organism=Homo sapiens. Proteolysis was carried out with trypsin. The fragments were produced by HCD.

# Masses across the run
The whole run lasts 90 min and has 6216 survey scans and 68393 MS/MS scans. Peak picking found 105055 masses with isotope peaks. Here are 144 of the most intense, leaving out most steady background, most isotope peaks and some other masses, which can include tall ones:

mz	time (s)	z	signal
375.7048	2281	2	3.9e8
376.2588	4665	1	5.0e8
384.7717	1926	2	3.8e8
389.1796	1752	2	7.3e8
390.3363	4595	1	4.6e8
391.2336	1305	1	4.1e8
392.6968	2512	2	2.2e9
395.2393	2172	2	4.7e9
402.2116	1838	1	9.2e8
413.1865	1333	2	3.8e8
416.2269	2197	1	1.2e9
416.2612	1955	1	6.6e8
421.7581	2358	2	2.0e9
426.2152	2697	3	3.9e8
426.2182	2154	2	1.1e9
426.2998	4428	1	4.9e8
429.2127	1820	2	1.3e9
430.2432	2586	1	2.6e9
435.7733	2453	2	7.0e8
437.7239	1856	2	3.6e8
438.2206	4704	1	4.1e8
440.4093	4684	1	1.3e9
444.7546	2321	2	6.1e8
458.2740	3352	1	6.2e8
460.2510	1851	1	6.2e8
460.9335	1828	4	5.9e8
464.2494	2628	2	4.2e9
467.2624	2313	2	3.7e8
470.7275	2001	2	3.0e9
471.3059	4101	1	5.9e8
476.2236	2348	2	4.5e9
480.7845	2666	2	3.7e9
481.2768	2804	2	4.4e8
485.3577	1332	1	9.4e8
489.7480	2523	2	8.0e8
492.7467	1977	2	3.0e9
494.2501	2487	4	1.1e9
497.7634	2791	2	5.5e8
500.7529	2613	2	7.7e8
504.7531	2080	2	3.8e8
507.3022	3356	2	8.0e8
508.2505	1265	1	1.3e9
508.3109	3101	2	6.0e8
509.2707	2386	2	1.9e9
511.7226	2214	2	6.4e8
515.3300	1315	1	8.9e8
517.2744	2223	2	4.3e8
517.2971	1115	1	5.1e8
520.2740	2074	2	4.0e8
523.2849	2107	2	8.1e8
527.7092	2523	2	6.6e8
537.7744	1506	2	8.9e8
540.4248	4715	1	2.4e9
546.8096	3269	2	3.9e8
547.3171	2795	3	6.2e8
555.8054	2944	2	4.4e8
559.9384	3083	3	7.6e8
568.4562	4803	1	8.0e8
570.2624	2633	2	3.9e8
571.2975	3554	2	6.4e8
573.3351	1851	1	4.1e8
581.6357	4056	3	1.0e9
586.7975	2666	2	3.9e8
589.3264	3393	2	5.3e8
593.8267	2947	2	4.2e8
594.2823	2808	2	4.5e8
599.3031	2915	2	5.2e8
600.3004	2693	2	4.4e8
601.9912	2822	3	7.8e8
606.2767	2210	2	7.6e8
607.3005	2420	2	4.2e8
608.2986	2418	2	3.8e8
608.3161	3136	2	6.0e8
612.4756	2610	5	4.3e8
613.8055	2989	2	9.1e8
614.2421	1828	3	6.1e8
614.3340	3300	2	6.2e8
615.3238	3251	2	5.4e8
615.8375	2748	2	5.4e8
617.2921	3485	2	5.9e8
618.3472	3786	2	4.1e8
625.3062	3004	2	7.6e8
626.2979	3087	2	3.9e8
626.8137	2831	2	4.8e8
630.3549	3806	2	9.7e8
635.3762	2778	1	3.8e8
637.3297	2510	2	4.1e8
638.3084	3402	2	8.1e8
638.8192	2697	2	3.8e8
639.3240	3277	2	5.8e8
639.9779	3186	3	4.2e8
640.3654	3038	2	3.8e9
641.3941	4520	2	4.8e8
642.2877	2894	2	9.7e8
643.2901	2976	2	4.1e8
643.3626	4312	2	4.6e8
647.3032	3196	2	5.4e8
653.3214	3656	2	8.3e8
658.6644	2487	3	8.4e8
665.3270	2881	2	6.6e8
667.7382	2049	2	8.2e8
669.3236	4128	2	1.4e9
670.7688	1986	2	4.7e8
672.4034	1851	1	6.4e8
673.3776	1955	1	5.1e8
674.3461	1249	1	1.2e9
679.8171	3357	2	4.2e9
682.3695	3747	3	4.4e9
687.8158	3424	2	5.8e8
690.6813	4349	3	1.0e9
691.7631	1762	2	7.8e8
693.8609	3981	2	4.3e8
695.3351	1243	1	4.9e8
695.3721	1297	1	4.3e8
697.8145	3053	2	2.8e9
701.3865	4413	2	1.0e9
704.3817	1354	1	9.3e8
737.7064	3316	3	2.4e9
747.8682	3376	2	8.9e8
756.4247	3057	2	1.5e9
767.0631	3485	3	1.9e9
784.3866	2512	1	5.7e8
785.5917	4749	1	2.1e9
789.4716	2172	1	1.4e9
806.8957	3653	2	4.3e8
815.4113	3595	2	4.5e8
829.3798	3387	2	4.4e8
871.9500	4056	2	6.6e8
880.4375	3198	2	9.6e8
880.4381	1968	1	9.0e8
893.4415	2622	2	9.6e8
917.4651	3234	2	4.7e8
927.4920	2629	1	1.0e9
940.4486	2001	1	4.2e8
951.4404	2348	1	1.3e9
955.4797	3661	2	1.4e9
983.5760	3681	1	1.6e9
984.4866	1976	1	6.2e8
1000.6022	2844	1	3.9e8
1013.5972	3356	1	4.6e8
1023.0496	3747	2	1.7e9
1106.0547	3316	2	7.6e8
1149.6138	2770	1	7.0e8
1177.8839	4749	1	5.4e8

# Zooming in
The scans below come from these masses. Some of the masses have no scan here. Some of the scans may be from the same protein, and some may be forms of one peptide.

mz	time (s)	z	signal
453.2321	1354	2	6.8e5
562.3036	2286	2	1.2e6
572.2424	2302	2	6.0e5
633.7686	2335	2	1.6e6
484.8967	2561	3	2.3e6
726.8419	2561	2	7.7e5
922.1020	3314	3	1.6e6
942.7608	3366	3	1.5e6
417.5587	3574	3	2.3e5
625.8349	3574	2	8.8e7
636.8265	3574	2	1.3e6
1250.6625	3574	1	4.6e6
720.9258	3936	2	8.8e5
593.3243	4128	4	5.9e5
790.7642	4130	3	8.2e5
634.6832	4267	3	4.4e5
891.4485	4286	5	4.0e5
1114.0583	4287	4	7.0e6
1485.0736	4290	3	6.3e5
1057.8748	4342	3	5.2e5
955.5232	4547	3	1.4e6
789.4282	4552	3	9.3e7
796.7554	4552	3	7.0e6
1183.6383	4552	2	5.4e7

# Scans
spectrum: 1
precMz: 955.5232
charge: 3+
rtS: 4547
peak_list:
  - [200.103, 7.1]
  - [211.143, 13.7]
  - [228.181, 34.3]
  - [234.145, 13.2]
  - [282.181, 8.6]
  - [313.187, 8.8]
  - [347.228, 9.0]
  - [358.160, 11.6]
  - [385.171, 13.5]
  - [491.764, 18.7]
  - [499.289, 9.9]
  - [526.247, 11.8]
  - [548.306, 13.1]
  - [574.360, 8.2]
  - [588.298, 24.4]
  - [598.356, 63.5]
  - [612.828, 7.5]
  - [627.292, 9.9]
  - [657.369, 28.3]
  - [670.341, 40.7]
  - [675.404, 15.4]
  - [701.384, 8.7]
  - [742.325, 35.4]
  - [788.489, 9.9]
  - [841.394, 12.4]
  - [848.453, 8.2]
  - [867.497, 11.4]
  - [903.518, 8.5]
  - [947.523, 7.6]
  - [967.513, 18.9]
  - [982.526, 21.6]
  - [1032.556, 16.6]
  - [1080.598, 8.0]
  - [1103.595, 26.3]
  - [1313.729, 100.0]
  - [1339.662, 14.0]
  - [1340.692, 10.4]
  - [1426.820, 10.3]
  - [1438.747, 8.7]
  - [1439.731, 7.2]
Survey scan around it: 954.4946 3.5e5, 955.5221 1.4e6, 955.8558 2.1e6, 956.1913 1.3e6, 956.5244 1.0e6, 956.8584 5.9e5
Proposed sequence: LAQK(cm)VPTADLEDVLPLAEDITNILSK (fair)
Protein: Vitamin D-binding protein (GC, P02774), if the peptide is right
Fragment assignments: 200.10 -> int(AQ); 211.14 -> int(LP); 234.15 -> y2; 282.18 -> int(PLA); 313.19 -> b3; 347.23 -> y3; 358.16 -> int(DLE); 385.17 -> int(PTAD); 491.76 -> b9(2+); 499.29 -> b4; 526.25 -> int(PLAED); 548.31 -> b10(2+); 574.36 -> y5; 598.36 -> b5; 612.83 -> b11(2+); 657.37 -> y12(2+); 670.34 -> b12(2+); 675.40 -> y6; 788.49 -> y7; 867.50 -> b8; 903.52 -> y8; 982.53 -> b9; 1032.56 -> y9; 1103.60 -> y10; 1313.73 -> y12; 1339.66 -> b12; 1426.82 -> y13; 1438.75 -> b13

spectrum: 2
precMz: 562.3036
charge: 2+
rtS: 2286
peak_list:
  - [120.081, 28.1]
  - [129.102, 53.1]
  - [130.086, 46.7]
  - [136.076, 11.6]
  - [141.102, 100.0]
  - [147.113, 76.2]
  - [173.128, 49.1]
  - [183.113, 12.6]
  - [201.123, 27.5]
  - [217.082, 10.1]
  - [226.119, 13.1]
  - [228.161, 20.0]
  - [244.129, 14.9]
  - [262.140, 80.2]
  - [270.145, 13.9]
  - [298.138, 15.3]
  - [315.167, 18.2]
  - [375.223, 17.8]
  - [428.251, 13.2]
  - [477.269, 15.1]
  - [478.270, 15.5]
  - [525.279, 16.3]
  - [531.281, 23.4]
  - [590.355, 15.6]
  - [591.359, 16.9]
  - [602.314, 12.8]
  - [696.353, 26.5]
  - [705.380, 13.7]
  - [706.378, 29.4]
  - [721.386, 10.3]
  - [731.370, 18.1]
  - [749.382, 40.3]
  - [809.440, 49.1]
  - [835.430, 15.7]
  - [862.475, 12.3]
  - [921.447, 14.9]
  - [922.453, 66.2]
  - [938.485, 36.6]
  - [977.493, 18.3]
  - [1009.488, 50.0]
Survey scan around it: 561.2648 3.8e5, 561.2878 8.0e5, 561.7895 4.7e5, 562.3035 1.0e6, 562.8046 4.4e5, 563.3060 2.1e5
Proposed sequence: K(cam)ELSSFIDK (fair) or (cam)-KELSSFIDK (speculative)
Positional isomers that this scan does not fully resolve.
Protein: Vitamin D-binding protein (GC, P02774)
Fragment assignments (first sequence): 120.08 -> imm F; 129.10 -> y1-18; 130.09 -> y1-17; 147.11 -> y1; 173.13 -> int(LS-28); 183.11 -> int(LS-18); 201.12 -> int(LS); 244.13 -> y2-18; 262.14 -> y2; 298.14 -> b2-17; 315.17 -> b2; 375.22 -> y3; 428.25 -> b3; 602.31 -> b5; 696.35 -> y6; 721.39 -> a6; 731.37 -> b6-18; 749.38 -> b6; 809.44 -> y7; 938.49 -> y8; 977.49 -> b8

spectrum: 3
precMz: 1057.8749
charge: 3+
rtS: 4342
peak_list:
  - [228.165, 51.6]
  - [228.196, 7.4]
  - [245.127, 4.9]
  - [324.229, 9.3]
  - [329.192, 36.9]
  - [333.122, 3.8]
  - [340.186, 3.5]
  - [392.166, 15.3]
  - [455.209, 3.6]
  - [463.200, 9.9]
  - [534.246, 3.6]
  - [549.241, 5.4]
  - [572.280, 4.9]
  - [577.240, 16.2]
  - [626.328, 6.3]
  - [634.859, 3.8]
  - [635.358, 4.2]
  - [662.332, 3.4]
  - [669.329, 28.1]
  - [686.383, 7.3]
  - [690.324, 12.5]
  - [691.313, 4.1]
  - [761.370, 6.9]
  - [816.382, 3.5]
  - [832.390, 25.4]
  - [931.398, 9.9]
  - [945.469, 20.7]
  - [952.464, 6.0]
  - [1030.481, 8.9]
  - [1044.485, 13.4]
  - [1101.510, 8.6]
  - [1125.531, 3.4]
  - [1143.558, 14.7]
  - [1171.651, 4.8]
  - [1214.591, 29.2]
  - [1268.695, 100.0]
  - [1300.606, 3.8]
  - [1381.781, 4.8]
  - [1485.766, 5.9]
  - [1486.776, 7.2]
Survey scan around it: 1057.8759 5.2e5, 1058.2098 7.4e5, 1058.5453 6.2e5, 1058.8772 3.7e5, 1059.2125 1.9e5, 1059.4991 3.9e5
Proposed sequence: IPELDM(ox)TEVVAPFM(ox)ANIPLLLYPQDGPR (good)
Protein: Prosaposin (PSAP, P07602)
Fragment assignments: 245.13 -> int(PF); 324.23 -> int(IPL); 329.19 -> y3; 333.12 -> int(M(ox)AN); 340.19 -> b3; 455.21 -> int(PELD); 463.20 -> int(APFM(ox)); 572.28 -> y5; 577.24 -> int(PFM(ox)AN); 626.33 -> y11-17(2+); 634.86 -> y11(2+); 635.36 -> y11(2+) 13C; 669.33 -> y6; 690.32 -> int(PFM(ox)ANI); 816.38 -> b7; 832.39 -> y7; 945.47 -> y8; 1044.49 -> b9; 1125.53 -> b10-18; 1143.56 -> b10; 1171.65 -> y10; 1214.59 -> b11; 1268.70 -> y11; 1381.78 -> y12

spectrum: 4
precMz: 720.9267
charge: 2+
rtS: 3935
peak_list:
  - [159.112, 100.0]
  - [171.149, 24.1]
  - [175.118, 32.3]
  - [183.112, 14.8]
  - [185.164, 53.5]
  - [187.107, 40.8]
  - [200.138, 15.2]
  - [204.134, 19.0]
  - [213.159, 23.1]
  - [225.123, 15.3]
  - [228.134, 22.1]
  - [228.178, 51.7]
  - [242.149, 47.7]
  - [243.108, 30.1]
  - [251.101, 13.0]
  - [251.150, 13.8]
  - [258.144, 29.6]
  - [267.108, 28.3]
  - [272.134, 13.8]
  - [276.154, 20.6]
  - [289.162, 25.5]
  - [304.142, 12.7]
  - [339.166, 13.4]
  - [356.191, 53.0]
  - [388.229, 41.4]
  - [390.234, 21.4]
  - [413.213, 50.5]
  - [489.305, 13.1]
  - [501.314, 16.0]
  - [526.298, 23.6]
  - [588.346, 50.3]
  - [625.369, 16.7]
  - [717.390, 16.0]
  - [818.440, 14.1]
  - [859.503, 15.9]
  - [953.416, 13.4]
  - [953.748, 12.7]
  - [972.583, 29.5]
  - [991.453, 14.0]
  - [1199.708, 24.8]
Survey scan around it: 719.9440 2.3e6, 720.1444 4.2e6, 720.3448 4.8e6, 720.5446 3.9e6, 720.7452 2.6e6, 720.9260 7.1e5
Proposed sequence: LQNILEQIVSVGK (firm)
Protein: Glutamate receptor 4 (GRIA4, P48058)
Fragment assignments: 187.11 -> y2-17; 204.13 -> y2; 225.12 -> b2-17; 242.15 -> b2; 339.17 -> b3-17; 356.19 -> b3; 390.23 -> y4; 489.31 -> y5; 859.50 -> y8; 972.58 -> y9; 1199.71 -> y11

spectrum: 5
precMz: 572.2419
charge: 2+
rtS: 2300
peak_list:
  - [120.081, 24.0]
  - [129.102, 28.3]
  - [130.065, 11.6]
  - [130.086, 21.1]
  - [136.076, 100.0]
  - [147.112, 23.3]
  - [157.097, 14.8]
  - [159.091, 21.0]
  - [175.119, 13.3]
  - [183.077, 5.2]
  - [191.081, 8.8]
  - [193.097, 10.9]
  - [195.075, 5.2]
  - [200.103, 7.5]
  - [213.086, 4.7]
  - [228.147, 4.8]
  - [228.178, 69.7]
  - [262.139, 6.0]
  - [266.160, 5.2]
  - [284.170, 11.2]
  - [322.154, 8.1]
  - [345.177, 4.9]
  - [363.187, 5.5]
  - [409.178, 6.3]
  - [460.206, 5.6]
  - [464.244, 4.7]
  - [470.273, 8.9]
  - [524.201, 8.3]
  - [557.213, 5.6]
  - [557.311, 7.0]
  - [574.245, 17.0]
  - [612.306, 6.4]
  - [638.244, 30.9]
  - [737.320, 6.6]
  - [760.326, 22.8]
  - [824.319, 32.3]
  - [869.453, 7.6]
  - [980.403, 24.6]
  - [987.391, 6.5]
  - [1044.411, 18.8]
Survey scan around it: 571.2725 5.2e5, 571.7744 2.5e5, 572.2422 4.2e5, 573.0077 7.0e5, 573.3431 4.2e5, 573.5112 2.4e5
Proposed sequence: VGYWNDM(ox)DK (firm)
Protein: Glutamate receptor 4 (GRIA4, P48058)
Fragment assignments: 129.10 -> a2; 130.09 -> y1-17; 136.08 -> imm Y; 147.11 -> y1; 157.10 -> b2; 159.09 -> imm W; 262.14 -> y2; 345.18 -> y3-64; 409.18 -> y3; 460.21 -> y4-64; 524.20 -> y4; 574.25 -> y5-64; 638.24 -> y5; 760.33 -> y6-64; 824.32 -> y6; 980.40 -> y8-64; 987.39 -> y7; 1044.41 -> y8

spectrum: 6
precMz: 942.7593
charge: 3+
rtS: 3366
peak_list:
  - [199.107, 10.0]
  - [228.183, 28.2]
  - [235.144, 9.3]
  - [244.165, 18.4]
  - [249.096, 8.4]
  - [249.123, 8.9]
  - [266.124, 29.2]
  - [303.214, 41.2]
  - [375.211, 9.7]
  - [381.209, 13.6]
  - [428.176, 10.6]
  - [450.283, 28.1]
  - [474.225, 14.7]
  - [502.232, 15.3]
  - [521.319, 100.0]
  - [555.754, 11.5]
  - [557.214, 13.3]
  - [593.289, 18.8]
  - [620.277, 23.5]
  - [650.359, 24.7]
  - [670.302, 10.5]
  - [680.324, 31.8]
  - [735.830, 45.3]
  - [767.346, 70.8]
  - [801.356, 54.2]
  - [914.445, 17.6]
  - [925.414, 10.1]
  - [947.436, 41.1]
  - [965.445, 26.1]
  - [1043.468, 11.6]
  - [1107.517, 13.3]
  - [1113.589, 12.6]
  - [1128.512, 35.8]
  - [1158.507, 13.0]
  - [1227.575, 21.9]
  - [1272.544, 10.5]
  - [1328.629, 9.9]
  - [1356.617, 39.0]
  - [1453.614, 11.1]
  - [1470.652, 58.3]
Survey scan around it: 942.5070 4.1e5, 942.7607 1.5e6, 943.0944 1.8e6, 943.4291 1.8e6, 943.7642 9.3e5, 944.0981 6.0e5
Proposed sequence: HQPQEFPTYVEPTNDEIC(triox)EAFRK (good)
Protein: Vitamin D-binding protein (GC, P02774)
Fragment assignments: 199.11 -> int(PT); 249.10 -> b2-17; 266.12 -> b2; 303.21 -> y2; 375.21 -> int(AFR); 428.18 -> int(PTND); 450.28 -> y3; 474.23 -> b8-18(2+); 502.23 -> int(PQEF); 521.32 -> y4; 555.75 -> b9-18(2+); 620.28 -> b5; 650.36 -> y5; 670.30 -> b11-17(2+); 735.83 -> y12(2+); 767.35 -> b6; 801.36 -> y6; 914.45 -> y7; 947.44 -> b8-18; 965.45 -> b8; 1043.47 -> y8; 1128.51 -> b9; 1158.51 -> y9; 1227.58 -> b10; 1272.54 -> y10; 1328.63 -> a11; 1356.62 -> b11; 1453.61 -> y12-17; 1470.65 -> y12

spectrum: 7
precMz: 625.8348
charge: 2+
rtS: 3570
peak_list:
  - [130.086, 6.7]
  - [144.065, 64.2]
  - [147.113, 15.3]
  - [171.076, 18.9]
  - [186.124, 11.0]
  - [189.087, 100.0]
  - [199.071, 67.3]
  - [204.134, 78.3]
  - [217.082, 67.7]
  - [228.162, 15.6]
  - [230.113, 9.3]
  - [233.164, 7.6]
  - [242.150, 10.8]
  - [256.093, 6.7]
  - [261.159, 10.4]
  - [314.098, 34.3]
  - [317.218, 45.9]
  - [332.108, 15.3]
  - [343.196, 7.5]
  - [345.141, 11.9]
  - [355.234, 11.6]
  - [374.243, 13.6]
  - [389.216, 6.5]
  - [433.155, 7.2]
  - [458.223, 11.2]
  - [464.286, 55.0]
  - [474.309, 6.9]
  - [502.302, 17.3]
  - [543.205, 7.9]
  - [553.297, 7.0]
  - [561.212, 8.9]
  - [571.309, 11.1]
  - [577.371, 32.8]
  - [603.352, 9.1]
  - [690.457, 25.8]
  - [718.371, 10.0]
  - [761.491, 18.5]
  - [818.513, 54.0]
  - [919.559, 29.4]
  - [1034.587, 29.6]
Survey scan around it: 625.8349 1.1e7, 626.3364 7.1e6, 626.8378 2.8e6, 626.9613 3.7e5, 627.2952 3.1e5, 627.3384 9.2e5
Proposed sequence: DTDTGALLFIGK (firm)
Protein: Pigment epithelium-derived factor (SERPINF1, P36955)
Fragment assignments: 130.09 -> y1-17; 147.11 -> y1; 186.12 -> y2-18; 189.09 -> a2; 199.07 -> b2-18; 204.13 -> y2; 217.08 -> b2; 230.11 -> int(TGA); 233.16 -> int(LF-28); 242.15 -> int(GAL); 261.16 -> int(LF); 314.10 -> b3-18; 317.22 -> y3; 332.11 -> b3; 343.20 -> int(TGAL); 345.14 -> int(DTGA); 355.23 -> int(GALL); 374.24 -> int(LLF); 433.16 -> b4; 464.29 -> y4; 543.21 -> b6-18; 561.21 -> b6; 577.37 -> y5; 690.46 -> y6; 761.49 -> y7; 818.51 -> y8; 919.56 -> y9; 1034.59 -> y10

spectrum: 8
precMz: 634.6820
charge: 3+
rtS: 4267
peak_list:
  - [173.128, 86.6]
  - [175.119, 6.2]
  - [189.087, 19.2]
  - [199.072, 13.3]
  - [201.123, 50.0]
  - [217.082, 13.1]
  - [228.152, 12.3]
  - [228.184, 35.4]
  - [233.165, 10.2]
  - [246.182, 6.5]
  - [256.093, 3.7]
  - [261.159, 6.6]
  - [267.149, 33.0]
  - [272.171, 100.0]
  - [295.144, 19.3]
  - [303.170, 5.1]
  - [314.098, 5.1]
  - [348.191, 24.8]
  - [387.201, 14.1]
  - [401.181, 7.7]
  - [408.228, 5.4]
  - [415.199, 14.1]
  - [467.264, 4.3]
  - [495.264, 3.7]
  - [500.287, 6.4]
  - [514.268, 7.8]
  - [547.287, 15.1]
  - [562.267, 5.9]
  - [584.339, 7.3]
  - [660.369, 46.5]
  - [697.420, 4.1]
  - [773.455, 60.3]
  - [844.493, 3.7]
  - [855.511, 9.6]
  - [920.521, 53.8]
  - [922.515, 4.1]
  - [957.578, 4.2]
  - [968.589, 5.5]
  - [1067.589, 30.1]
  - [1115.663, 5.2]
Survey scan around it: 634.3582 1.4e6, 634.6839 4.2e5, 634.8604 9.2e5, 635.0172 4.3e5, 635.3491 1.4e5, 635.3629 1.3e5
Against scan 7, this peptide measures about 651.37 Da heavier. Recurring here: scan 7's b2. Moved by the same mass: scan 7's y2 to 855.51 (y7 here), y3 to 968.59 (y8 here), y4 to 1115.66 (y9 here).
Proposed sequence: DTDTGALLFIGK(cam)ILDPR (fair)
Protein: Pigment epithelium-derived factor (SERPINF1, P36955), if the peptide is right
Fragment assignments: 175.12 -> y1; 189.09 -> a2; 199.07 -> b2-18; 217.08 -> b2; 272.17 -> y2; 314.10 -> b3-18; 387.20 -> y3; 500.29 -> y4; 855.51 -> y7; 968.59 -> y8; 1115.66 -> y9

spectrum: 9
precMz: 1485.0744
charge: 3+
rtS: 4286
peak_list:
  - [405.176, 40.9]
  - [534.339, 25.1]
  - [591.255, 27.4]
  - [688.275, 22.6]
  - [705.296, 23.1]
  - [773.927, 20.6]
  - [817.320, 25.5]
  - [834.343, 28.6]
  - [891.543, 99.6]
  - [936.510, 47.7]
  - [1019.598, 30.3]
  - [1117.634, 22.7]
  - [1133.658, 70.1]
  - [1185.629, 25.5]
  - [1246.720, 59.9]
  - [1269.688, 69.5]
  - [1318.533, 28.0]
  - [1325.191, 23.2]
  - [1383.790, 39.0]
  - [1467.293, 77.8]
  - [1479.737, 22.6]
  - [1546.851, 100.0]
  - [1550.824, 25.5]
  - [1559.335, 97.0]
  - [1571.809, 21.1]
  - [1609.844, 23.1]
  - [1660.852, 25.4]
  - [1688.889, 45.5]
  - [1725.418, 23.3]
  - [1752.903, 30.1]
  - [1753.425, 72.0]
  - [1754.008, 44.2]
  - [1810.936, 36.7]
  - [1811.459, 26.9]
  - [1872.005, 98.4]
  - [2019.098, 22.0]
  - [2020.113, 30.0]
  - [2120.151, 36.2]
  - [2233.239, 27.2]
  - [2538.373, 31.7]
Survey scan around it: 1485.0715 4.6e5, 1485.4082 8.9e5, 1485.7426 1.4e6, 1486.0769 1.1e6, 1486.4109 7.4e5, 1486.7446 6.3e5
Proposed sequence: AGFEWNEDGAGTTPSPGLQPAHLTFPLDYHLNQPFIFVLR (firm)
Protein: Pigment epithelium-derived factor (SERPINF1, P36955)
Fragment assignments: 405.18 -> b4; 534.34 -> y4; 591.26 -> b5; 688.28 -> b6-17; 705.30 -> b6; 773.93 -> y12(2+); 817.32 -> b7-17; 834.34 -> b7; 891.54 -> y7; 936.51 -> y15(2+); 1019.60 -> y8; 1133.66 -> y9; 1185.63 -> y19(2+); 1246.72 -> y10; 1269.69 -> y21(2+); 1318.53 -> b13-18; 1325.19 -> y22-17(2+); 1383.79 -> y11; 1467.29 -> y25(2+); 1546.85 -> y12; 1550.82 -> y27-17(2+); 1559.34 -> y27(2+); 1609.84 -> y28(2+); 1688.89 -> y30(2+); 1752.90 -> y32(2+); 1872.01 -> y15; 2019.10 -> y16; 2020.11 -> y16 13C; 2120.15 -> y17; 2233.24 -> y18; 2538.37 -> y21

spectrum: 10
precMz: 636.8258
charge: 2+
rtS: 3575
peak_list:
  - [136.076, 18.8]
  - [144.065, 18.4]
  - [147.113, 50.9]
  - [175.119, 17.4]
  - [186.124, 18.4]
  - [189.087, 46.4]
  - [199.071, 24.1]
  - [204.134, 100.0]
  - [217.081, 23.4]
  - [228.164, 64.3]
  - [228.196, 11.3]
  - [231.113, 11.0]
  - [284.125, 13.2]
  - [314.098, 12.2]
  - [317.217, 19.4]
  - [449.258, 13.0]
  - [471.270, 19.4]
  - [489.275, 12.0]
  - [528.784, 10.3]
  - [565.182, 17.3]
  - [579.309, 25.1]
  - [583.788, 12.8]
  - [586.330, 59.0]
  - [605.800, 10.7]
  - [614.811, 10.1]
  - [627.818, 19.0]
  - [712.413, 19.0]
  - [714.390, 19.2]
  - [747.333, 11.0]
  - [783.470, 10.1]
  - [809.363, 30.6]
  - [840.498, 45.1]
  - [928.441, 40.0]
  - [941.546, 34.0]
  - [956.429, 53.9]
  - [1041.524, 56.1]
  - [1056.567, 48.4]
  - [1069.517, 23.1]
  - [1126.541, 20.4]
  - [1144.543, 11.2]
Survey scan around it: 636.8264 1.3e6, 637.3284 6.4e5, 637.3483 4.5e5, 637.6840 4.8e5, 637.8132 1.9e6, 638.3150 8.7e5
Proposed sequence: not identified

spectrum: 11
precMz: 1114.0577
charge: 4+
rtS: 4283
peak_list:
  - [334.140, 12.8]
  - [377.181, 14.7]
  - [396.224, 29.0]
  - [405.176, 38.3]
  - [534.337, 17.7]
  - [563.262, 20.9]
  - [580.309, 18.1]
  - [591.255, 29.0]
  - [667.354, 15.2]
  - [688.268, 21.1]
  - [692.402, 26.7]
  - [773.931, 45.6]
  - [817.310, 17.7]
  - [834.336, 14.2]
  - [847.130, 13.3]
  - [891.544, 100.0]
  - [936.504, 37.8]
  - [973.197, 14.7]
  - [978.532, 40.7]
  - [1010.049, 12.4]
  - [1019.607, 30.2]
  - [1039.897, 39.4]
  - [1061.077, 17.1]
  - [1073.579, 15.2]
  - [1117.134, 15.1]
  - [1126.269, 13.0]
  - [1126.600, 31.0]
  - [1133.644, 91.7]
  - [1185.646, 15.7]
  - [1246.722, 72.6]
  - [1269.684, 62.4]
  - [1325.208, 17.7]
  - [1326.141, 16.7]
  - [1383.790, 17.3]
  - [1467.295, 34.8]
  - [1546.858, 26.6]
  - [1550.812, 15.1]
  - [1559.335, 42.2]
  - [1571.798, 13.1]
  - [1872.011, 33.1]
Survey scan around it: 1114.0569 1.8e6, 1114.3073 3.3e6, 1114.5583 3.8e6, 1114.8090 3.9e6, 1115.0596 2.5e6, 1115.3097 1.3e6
Same neutral mass as scan 9, at another charge and at about the same time. Shared peaks include that scan's y12, y12(2+), y15, y15(2+), y19(2+), y21(2+), y25(2+) and y27(2+).
Proposed sequence: AGFEWNEDGAGTTPSPGLQPAHLTFPLDYHLNQPFIFVLR (good)
Protein: Pigment epithelium-derived factor (SERPINF1, P36955)
Fragment assignments: 334.14 -> int(GFE); 377.18 -> a4; 396.22 -> int(PGLQ); 405.18 -> b4; 534.34 -> y4; 563.26 -> a5; 580.31 -> int(PSPGLQ); 591.26 -> b5; 667.35 -> int(PAHLTF); 688.27 -> b6-17; 692.40 -> y11(2+); 773.93 -> y12(2+); 817.31 -> b7-17; 834.34 -> b7; 891.54 -> y7; 936.50 -> y15(2+); 978.53 -> y25(3+); 1010.05 -> y16(2+); 1019.61 -> y8; 1039.90 -> y27(3+); 1073.58 -> y28(3+); 1126.27 -> y30(3+); 1126.60 -> y30(3+) 13C; 1133.64 -> y9; 1185.65 -> y19(2+); 1246.72 -> y10; 1269.68 -> y21(2+); 1325.21 -> y22-17(2+); 1383.79 -> y11; 1467.30 -> y25(2+); 1546.86 -> y12; 1550.81 -> y27-17(2+); 1559.34 -> y27(2+); 1872.01 -> y15

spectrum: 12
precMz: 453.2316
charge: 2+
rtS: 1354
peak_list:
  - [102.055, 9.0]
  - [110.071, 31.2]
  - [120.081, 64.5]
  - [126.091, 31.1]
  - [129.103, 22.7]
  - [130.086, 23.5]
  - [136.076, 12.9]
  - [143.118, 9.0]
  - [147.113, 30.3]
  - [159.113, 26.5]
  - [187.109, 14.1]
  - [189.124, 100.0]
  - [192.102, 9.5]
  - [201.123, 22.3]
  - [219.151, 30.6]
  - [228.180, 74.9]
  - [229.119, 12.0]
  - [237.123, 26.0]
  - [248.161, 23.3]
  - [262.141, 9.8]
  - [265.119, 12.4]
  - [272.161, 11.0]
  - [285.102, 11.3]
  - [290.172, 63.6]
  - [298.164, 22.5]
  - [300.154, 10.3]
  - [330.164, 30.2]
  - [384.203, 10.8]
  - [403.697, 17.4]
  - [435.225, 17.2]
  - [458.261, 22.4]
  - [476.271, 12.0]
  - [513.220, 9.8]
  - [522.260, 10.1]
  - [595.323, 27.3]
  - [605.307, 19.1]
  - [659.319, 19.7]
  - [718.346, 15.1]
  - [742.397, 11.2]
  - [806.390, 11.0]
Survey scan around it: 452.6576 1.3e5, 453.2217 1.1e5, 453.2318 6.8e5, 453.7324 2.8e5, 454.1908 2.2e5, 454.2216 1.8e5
Proposed sequence: VFHM(ox)LDK (firm)
Protein: Parvalbumin alpha (PVALB, P20472)
Fragment assignments: 110.07 -> imm H; 120.08 -> imm F; 129.10 -> y1-18; 130.09 -> y1-17; 147.11 -> y1; 219.15 -> a2; 262.14 -> y2; 298.16 -> y5-64(2+); 330.16 -> y5(2+); 384.20 -> b3; 403.70 -> y6(2+); 458.26 -> y4-64; 522.26 -> y4; 595.32 -> y5-64; 659.32 -> y5; 806.39 -> y6

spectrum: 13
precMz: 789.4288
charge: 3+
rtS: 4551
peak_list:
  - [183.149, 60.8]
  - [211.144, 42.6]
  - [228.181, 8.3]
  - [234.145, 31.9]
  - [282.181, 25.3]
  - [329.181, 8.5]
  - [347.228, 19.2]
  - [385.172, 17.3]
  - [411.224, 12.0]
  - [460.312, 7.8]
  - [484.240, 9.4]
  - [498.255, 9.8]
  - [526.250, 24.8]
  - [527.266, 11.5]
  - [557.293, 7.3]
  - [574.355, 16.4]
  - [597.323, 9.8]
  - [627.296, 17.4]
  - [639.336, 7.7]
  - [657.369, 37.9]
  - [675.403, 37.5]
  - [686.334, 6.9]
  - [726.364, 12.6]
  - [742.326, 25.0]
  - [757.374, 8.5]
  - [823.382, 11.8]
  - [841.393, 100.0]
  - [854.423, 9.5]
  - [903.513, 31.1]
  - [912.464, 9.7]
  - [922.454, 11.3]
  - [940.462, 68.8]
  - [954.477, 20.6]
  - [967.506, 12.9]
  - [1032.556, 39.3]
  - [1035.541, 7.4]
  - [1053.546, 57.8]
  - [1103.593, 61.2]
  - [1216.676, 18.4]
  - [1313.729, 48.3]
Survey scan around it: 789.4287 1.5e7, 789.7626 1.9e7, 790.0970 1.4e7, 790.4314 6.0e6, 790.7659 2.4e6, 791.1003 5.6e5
Proposed sequence: VPTADLEDVLPLAEDITNILSK (firm)
Protein: Vitamin D-binding protein (GC, P02774)
Fragment assignments: 183.15 -> int(LP-28); 211.14 -> int(LP); 234.15 -> y2; 282.18 -> int(PLA); 329.18 -> int(ITN); 347.23 -> y3; 385.17 -> int(PTAD); 411.22 -> int(PLAE); 460.31 -> y4; 484.24 -> b5; 498.26 -> int(PTADL); 526.25 -> int(PLAED); 574.36 -> y5; 597.32 -> b6; 627.30 -> int(PTADLE); 639.34 -> int(PLAEDI); 657.37 -> y12(2+); 675.40 -> y6; 726.36 -> b7; 823.38 -> b8-18; 841.39 -> b8; 903.51 -> y8; 912.46 -> a9; 922.45 -> b9-18; 940.46 -> b9; 1032.56 -> y9; 1035.54 -> b10-18; 1053.55 -> b10; 1103.59 -> y10; 1216.68 -> y11; 1313.73 -> y12

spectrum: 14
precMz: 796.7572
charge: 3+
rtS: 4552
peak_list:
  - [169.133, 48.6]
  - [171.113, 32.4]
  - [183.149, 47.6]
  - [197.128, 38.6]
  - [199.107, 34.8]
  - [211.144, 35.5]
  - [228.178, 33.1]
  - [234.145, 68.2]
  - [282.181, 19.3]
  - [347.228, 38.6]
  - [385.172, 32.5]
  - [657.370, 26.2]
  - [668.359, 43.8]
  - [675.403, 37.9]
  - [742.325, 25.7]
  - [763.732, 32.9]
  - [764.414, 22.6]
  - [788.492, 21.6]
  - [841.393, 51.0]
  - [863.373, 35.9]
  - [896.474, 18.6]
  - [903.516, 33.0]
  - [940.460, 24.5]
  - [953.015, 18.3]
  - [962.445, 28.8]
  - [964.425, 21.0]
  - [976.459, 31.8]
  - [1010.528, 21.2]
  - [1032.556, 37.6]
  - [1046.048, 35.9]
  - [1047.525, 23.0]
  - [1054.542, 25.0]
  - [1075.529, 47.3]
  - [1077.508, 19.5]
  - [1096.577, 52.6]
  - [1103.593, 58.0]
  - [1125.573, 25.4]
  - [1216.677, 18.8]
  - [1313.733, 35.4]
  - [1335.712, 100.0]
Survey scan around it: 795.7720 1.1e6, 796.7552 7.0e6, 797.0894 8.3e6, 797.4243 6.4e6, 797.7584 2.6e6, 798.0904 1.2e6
Proposed sequence: unassigned

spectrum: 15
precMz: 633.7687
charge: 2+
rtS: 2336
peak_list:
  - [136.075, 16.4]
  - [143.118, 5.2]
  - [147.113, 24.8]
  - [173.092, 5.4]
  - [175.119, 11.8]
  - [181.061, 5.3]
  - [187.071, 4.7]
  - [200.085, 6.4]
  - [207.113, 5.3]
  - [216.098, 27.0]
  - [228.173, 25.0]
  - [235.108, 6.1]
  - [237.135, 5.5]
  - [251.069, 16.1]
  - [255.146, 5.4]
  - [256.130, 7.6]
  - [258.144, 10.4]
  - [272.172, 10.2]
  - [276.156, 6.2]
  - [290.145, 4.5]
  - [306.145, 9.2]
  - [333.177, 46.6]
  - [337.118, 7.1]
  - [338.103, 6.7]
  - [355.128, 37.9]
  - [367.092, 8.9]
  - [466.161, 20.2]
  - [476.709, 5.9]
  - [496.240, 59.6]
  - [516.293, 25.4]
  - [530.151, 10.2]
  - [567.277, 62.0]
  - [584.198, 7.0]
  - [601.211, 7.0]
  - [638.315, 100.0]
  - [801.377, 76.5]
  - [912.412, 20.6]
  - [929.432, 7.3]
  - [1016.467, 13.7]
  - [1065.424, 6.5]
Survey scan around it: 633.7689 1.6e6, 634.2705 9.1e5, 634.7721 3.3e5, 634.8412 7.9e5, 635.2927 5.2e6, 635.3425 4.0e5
Proposed sequence: VC(triox)SQYAAYGEK (good)
Protein: Vitamin D-binding protein (GC, P02774)
Fragment assignments: 136.08 -> imm Y; 147.11 -> y1; 187.07 -> int(GE); 207.11 -> int(YA-28); 216.10 -> int(SQ); 235.11 -> int(YA); 251.07 -> b2; 258.14 -> y2-18; 276.16 -> y2; 306.15 -> int(YAA); 333.18 -> y3; 338.10 -> b3; 367.09 -> int(C(triox)SQ); 466.16 -> b4; 496.24 -> y4; 567.28 -> y5; 638.32 -> y6; 801.38 -> y7; 912.41 -> y8-17; 929.43 -> y8; 1016.47 -> y9

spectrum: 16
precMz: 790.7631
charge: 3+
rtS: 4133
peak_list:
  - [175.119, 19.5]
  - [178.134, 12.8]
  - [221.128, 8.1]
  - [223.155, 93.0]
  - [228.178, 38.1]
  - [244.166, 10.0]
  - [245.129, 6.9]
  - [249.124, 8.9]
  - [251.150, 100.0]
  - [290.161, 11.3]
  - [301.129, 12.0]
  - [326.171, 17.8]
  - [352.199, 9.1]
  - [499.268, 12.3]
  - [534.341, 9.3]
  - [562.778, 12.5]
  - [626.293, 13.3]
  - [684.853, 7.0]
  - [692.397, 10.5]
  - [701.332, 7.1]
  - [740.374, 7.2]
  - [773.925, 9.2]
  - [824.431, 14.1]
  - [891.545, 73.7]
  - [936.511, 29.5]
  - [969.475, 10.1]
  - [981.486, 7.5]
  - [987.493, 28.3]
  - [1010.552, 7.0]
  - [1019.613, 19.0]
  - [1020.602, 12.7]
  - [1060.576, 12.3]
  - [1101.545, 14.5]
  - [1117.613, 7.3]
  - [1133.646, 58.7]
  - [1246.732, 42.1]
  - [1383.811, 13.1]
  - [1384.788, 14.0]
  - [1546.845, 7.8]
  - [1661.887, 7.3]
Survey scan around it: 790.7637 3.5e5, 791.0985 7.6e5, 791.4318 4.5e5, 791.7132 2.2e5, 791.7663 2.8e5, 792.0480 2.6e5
Against scan 9, the neutral mass is about 2082.93 Da lighter. Recurring here: scan 9's y7, y8, y9, y10, y11, y12, y12(2+) and y15(2+).
Proposed sequence: HLTFPLDYHLNQPFIFVLR (firm)
Protein: Pigment epithelium-derived factor (SERPINF1, P36955)
Fragment assignments: 175.12 -> y1; 221.13 -> int(TF-28); 223.16 -> a2; 245.13 -> int(FP); 249.12 -> int(TF); 251.15 -> b2; 301.13 -> int(YH); 326.17 -> int(PLD); 352.20 -> b3; 499.27 -> b4; 534.34 -> y4; 562.78 -> b9(2+); 626.29 -> int(PLDYH); 692.40 -> y11(2+); 740.37 -> b12(2+); 773.93 -> y12(2+); 824.43 -> b7; 891.55 -> y7; 936.51 -> y15(2+); 969.48 -> b8-18; 987.49 -> b8; 1019.61 -> y8; 1060.58 -> y17(2+); 1133.65 -> y9; 1246.73 -> y10; 1383.81 -> y11; 1546.85 -> y12; 1661.89 -> y13

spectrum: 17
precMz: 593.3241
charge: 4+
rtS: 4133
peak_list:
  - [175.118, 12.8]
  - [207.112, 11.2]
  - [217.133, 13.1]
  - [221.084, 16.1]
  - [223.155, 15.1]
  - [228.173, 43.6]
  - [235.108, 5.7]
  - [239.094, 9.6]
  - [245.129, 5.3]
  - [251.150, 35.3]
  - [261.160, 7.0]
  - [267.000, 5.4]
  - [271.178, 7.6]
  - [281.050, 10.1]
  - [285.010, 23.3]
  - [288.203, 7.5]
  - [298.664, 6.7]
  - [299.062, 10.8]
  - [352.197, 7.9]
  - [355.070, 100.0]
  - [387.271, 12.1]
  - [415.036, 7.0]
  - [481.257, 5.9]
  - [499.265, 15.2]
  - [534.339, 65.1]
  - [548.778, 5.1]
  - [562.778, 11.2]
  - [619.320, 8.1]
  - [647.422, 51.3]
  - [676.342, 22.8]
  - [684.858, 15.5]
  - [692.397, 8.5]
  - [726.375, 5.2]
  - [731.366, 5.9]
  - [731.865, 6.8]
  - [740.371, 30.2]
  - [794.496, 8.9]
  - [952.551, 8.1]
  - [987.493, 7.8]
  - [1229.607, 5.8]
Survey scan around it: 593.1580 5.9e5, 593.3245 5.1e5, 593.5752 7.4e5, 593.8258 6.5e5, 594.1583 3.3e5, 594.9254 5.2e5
Same neutral mass as scan 16, in a different charge state and at about the same time. The peaks in common include scan 16's b3, b4, b8, b9(2+), b12(2+), y1, y4 and y11(2+).
Proposed sequence: HLTFPLDYHLNQPFIFVLR (firm)
Protein: Pigment epithelium-derived factor (SERPINF1, P36955)
Fragment assignments: 175.12 -> y1; 217.13 -> int(FP-28); 223.16 -> a2; 245.13 -> int(FP); 251.15 -> b2; 261.16 -> int(FI); 271.18 -> y2-17; 288.20 -> y2; 298.66 -> b5(2+); 352.20 -> b3; 387.27 -> y3; 481.26 -> b4-18; 499.27 -> b4; 534.34 -> y4; 562.78 -> b9(2+); 619.32 -> b10(2+); 647.42 -> y5; 676.34 -> b11(2+); 692.40 -> y11(2+); 731.37 -> b12-18(2+); 731.87 -> b12-17(2+); 740.37 -> b12(2+); 794.50 -> y6; 987.49 -> b8

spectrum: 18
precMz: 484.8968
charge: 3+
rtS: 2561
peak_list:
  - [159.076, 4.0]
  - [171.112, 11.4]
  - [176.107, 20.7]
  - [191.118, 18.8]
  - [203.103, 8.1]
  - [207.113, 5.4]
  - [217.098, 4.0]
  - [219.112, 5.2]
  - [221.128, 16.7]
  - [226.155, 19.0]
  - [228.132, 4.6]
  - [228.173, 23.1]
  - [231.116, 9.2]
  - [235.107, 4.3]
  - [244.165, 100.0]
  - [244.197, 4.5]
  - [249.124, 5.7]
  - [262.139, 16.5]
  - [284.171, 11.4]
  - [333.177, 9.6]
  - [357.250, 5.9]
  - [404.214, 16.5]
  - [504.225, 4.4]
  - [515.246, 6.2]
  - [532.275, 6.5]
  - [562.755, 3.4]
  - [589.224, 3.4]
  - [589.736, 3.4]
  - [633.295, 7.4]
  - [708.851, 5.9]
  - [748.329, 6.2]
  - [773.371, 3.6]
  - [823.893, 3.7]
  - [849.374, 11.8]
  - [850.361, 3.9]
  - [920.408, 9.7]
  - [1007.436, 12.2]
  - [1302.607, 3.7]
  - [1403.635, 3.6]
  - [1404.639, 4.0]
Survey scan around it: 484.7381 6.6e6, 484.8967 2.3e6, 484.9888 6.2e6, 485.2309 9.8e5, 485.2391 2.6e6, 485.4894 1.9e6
Proposed sequence: AVGAFSATDSFDHK (firm)
Protein: Parvalbumin alpha (PVALB, P20472)
Fragment assignments: 171.11 -> b2; 228.13 -> b3; 284.17 -> y2; 504.23 -> y9(2+); 633.30 -> y5; 748.33 -> y6; 849.37 -> y7; 920.41 -> y8; 1007.44 -> y9

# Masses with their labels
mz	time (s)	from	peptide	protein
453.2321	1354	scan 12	VFHM(ox)LDK	PVALB
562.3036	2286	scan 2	K(cam)ELSSFIDK (site uncertain)	GC
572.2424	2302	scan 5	VGYWNDM(ox)DK	GRIA4
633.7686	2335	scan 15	VC(triox)SQYAAYGEK	GC
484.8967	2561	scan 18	AVGAFSATDSFDHK	PVALB
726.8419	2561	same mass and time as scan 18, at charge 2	AVGAFSATDSFDHK	PVALB
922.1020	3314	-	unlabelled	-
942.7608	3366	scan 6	HQPQEFPTYVEPTNDEIC(triox)EAFRK	GC
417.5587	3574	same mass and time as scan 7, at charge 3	DTDTGALLFIGK	SERPINF1
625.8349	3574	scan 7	DTDTGALLFIGK	SERPINF1
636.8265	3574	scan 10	unlabelled	-
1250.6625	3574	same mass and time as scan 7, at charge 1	DTDTGALLFIGK	SERPINF1
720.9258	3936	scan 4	LQNILEQIVSVGK	GRIA4
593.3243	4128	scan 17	HLTFPLDYHLNQPFIFVLR	SERPINF1
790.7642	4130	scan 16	HLTFPLDYHLNQPFIFVLR	SERPINF1
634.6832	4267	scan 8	DTDTGALLFIGK(cam)ILDPR (uncertain)	SERPINF1, if the peptide is right
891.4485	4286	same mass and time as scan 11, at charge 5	AGFEWNEDGAGTTPSPGLQPAHLTFPLDYHLNQPFIFVLR	SERPINF1
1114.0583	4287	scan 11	AGFEWNEDGAGTTPSPGLQPAHLTFPLDYHLNQPFIFVLR	SERPINF1
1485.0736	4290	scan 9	AGFEWNEDGAGTTPSPGLQPAHLTFPLDYHLNQPFIFVLR	SERPINF1
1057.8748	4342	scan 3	IPELDM(ox)TEVVAPFM(ox)ANIPLLLYPQDGPR	PSAP
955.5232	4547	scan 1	LAQK(cm)VPTADLEDVLPLAEDITNILSK (uncertain)	GC, if the peptide is right
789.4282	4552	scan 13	VPTADLEDVLPLAEDITNILSK	GC
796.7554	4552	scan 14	unlabelled	-
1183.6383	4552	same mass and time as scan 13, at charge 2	VPTADLEDVLPLAEDITNILSK	GC

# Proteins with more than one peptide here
- Scans 2, 6, 13 and 15: 4 peptides of Vitamin D-binding protein (GC, P02774). These scans cover residues 128-150, 219-229, 243-264 and 394-402 of its 474 residues. Scan 1 may belong here too.
- Scans 4 and 5: 2 peptides of Glutamate receptor 4 (GRIA4, P48058). These scans cover residues 218-230 and 387-395 of its 902 residues.
- Scans 7, 9, 11, 16 and 17: 3 peptides of Pigment epithelium-derived factor (SERPINF1, P36955). These scans cover residues 360-411 of its 418 residues. Scan 8 may belong here too.
- Scans 12 and 18: 2 peptides of Parvalbumin alpha (PVALB, P20472). These scans cover residues 15-28 and 47-53 of its 110 residues.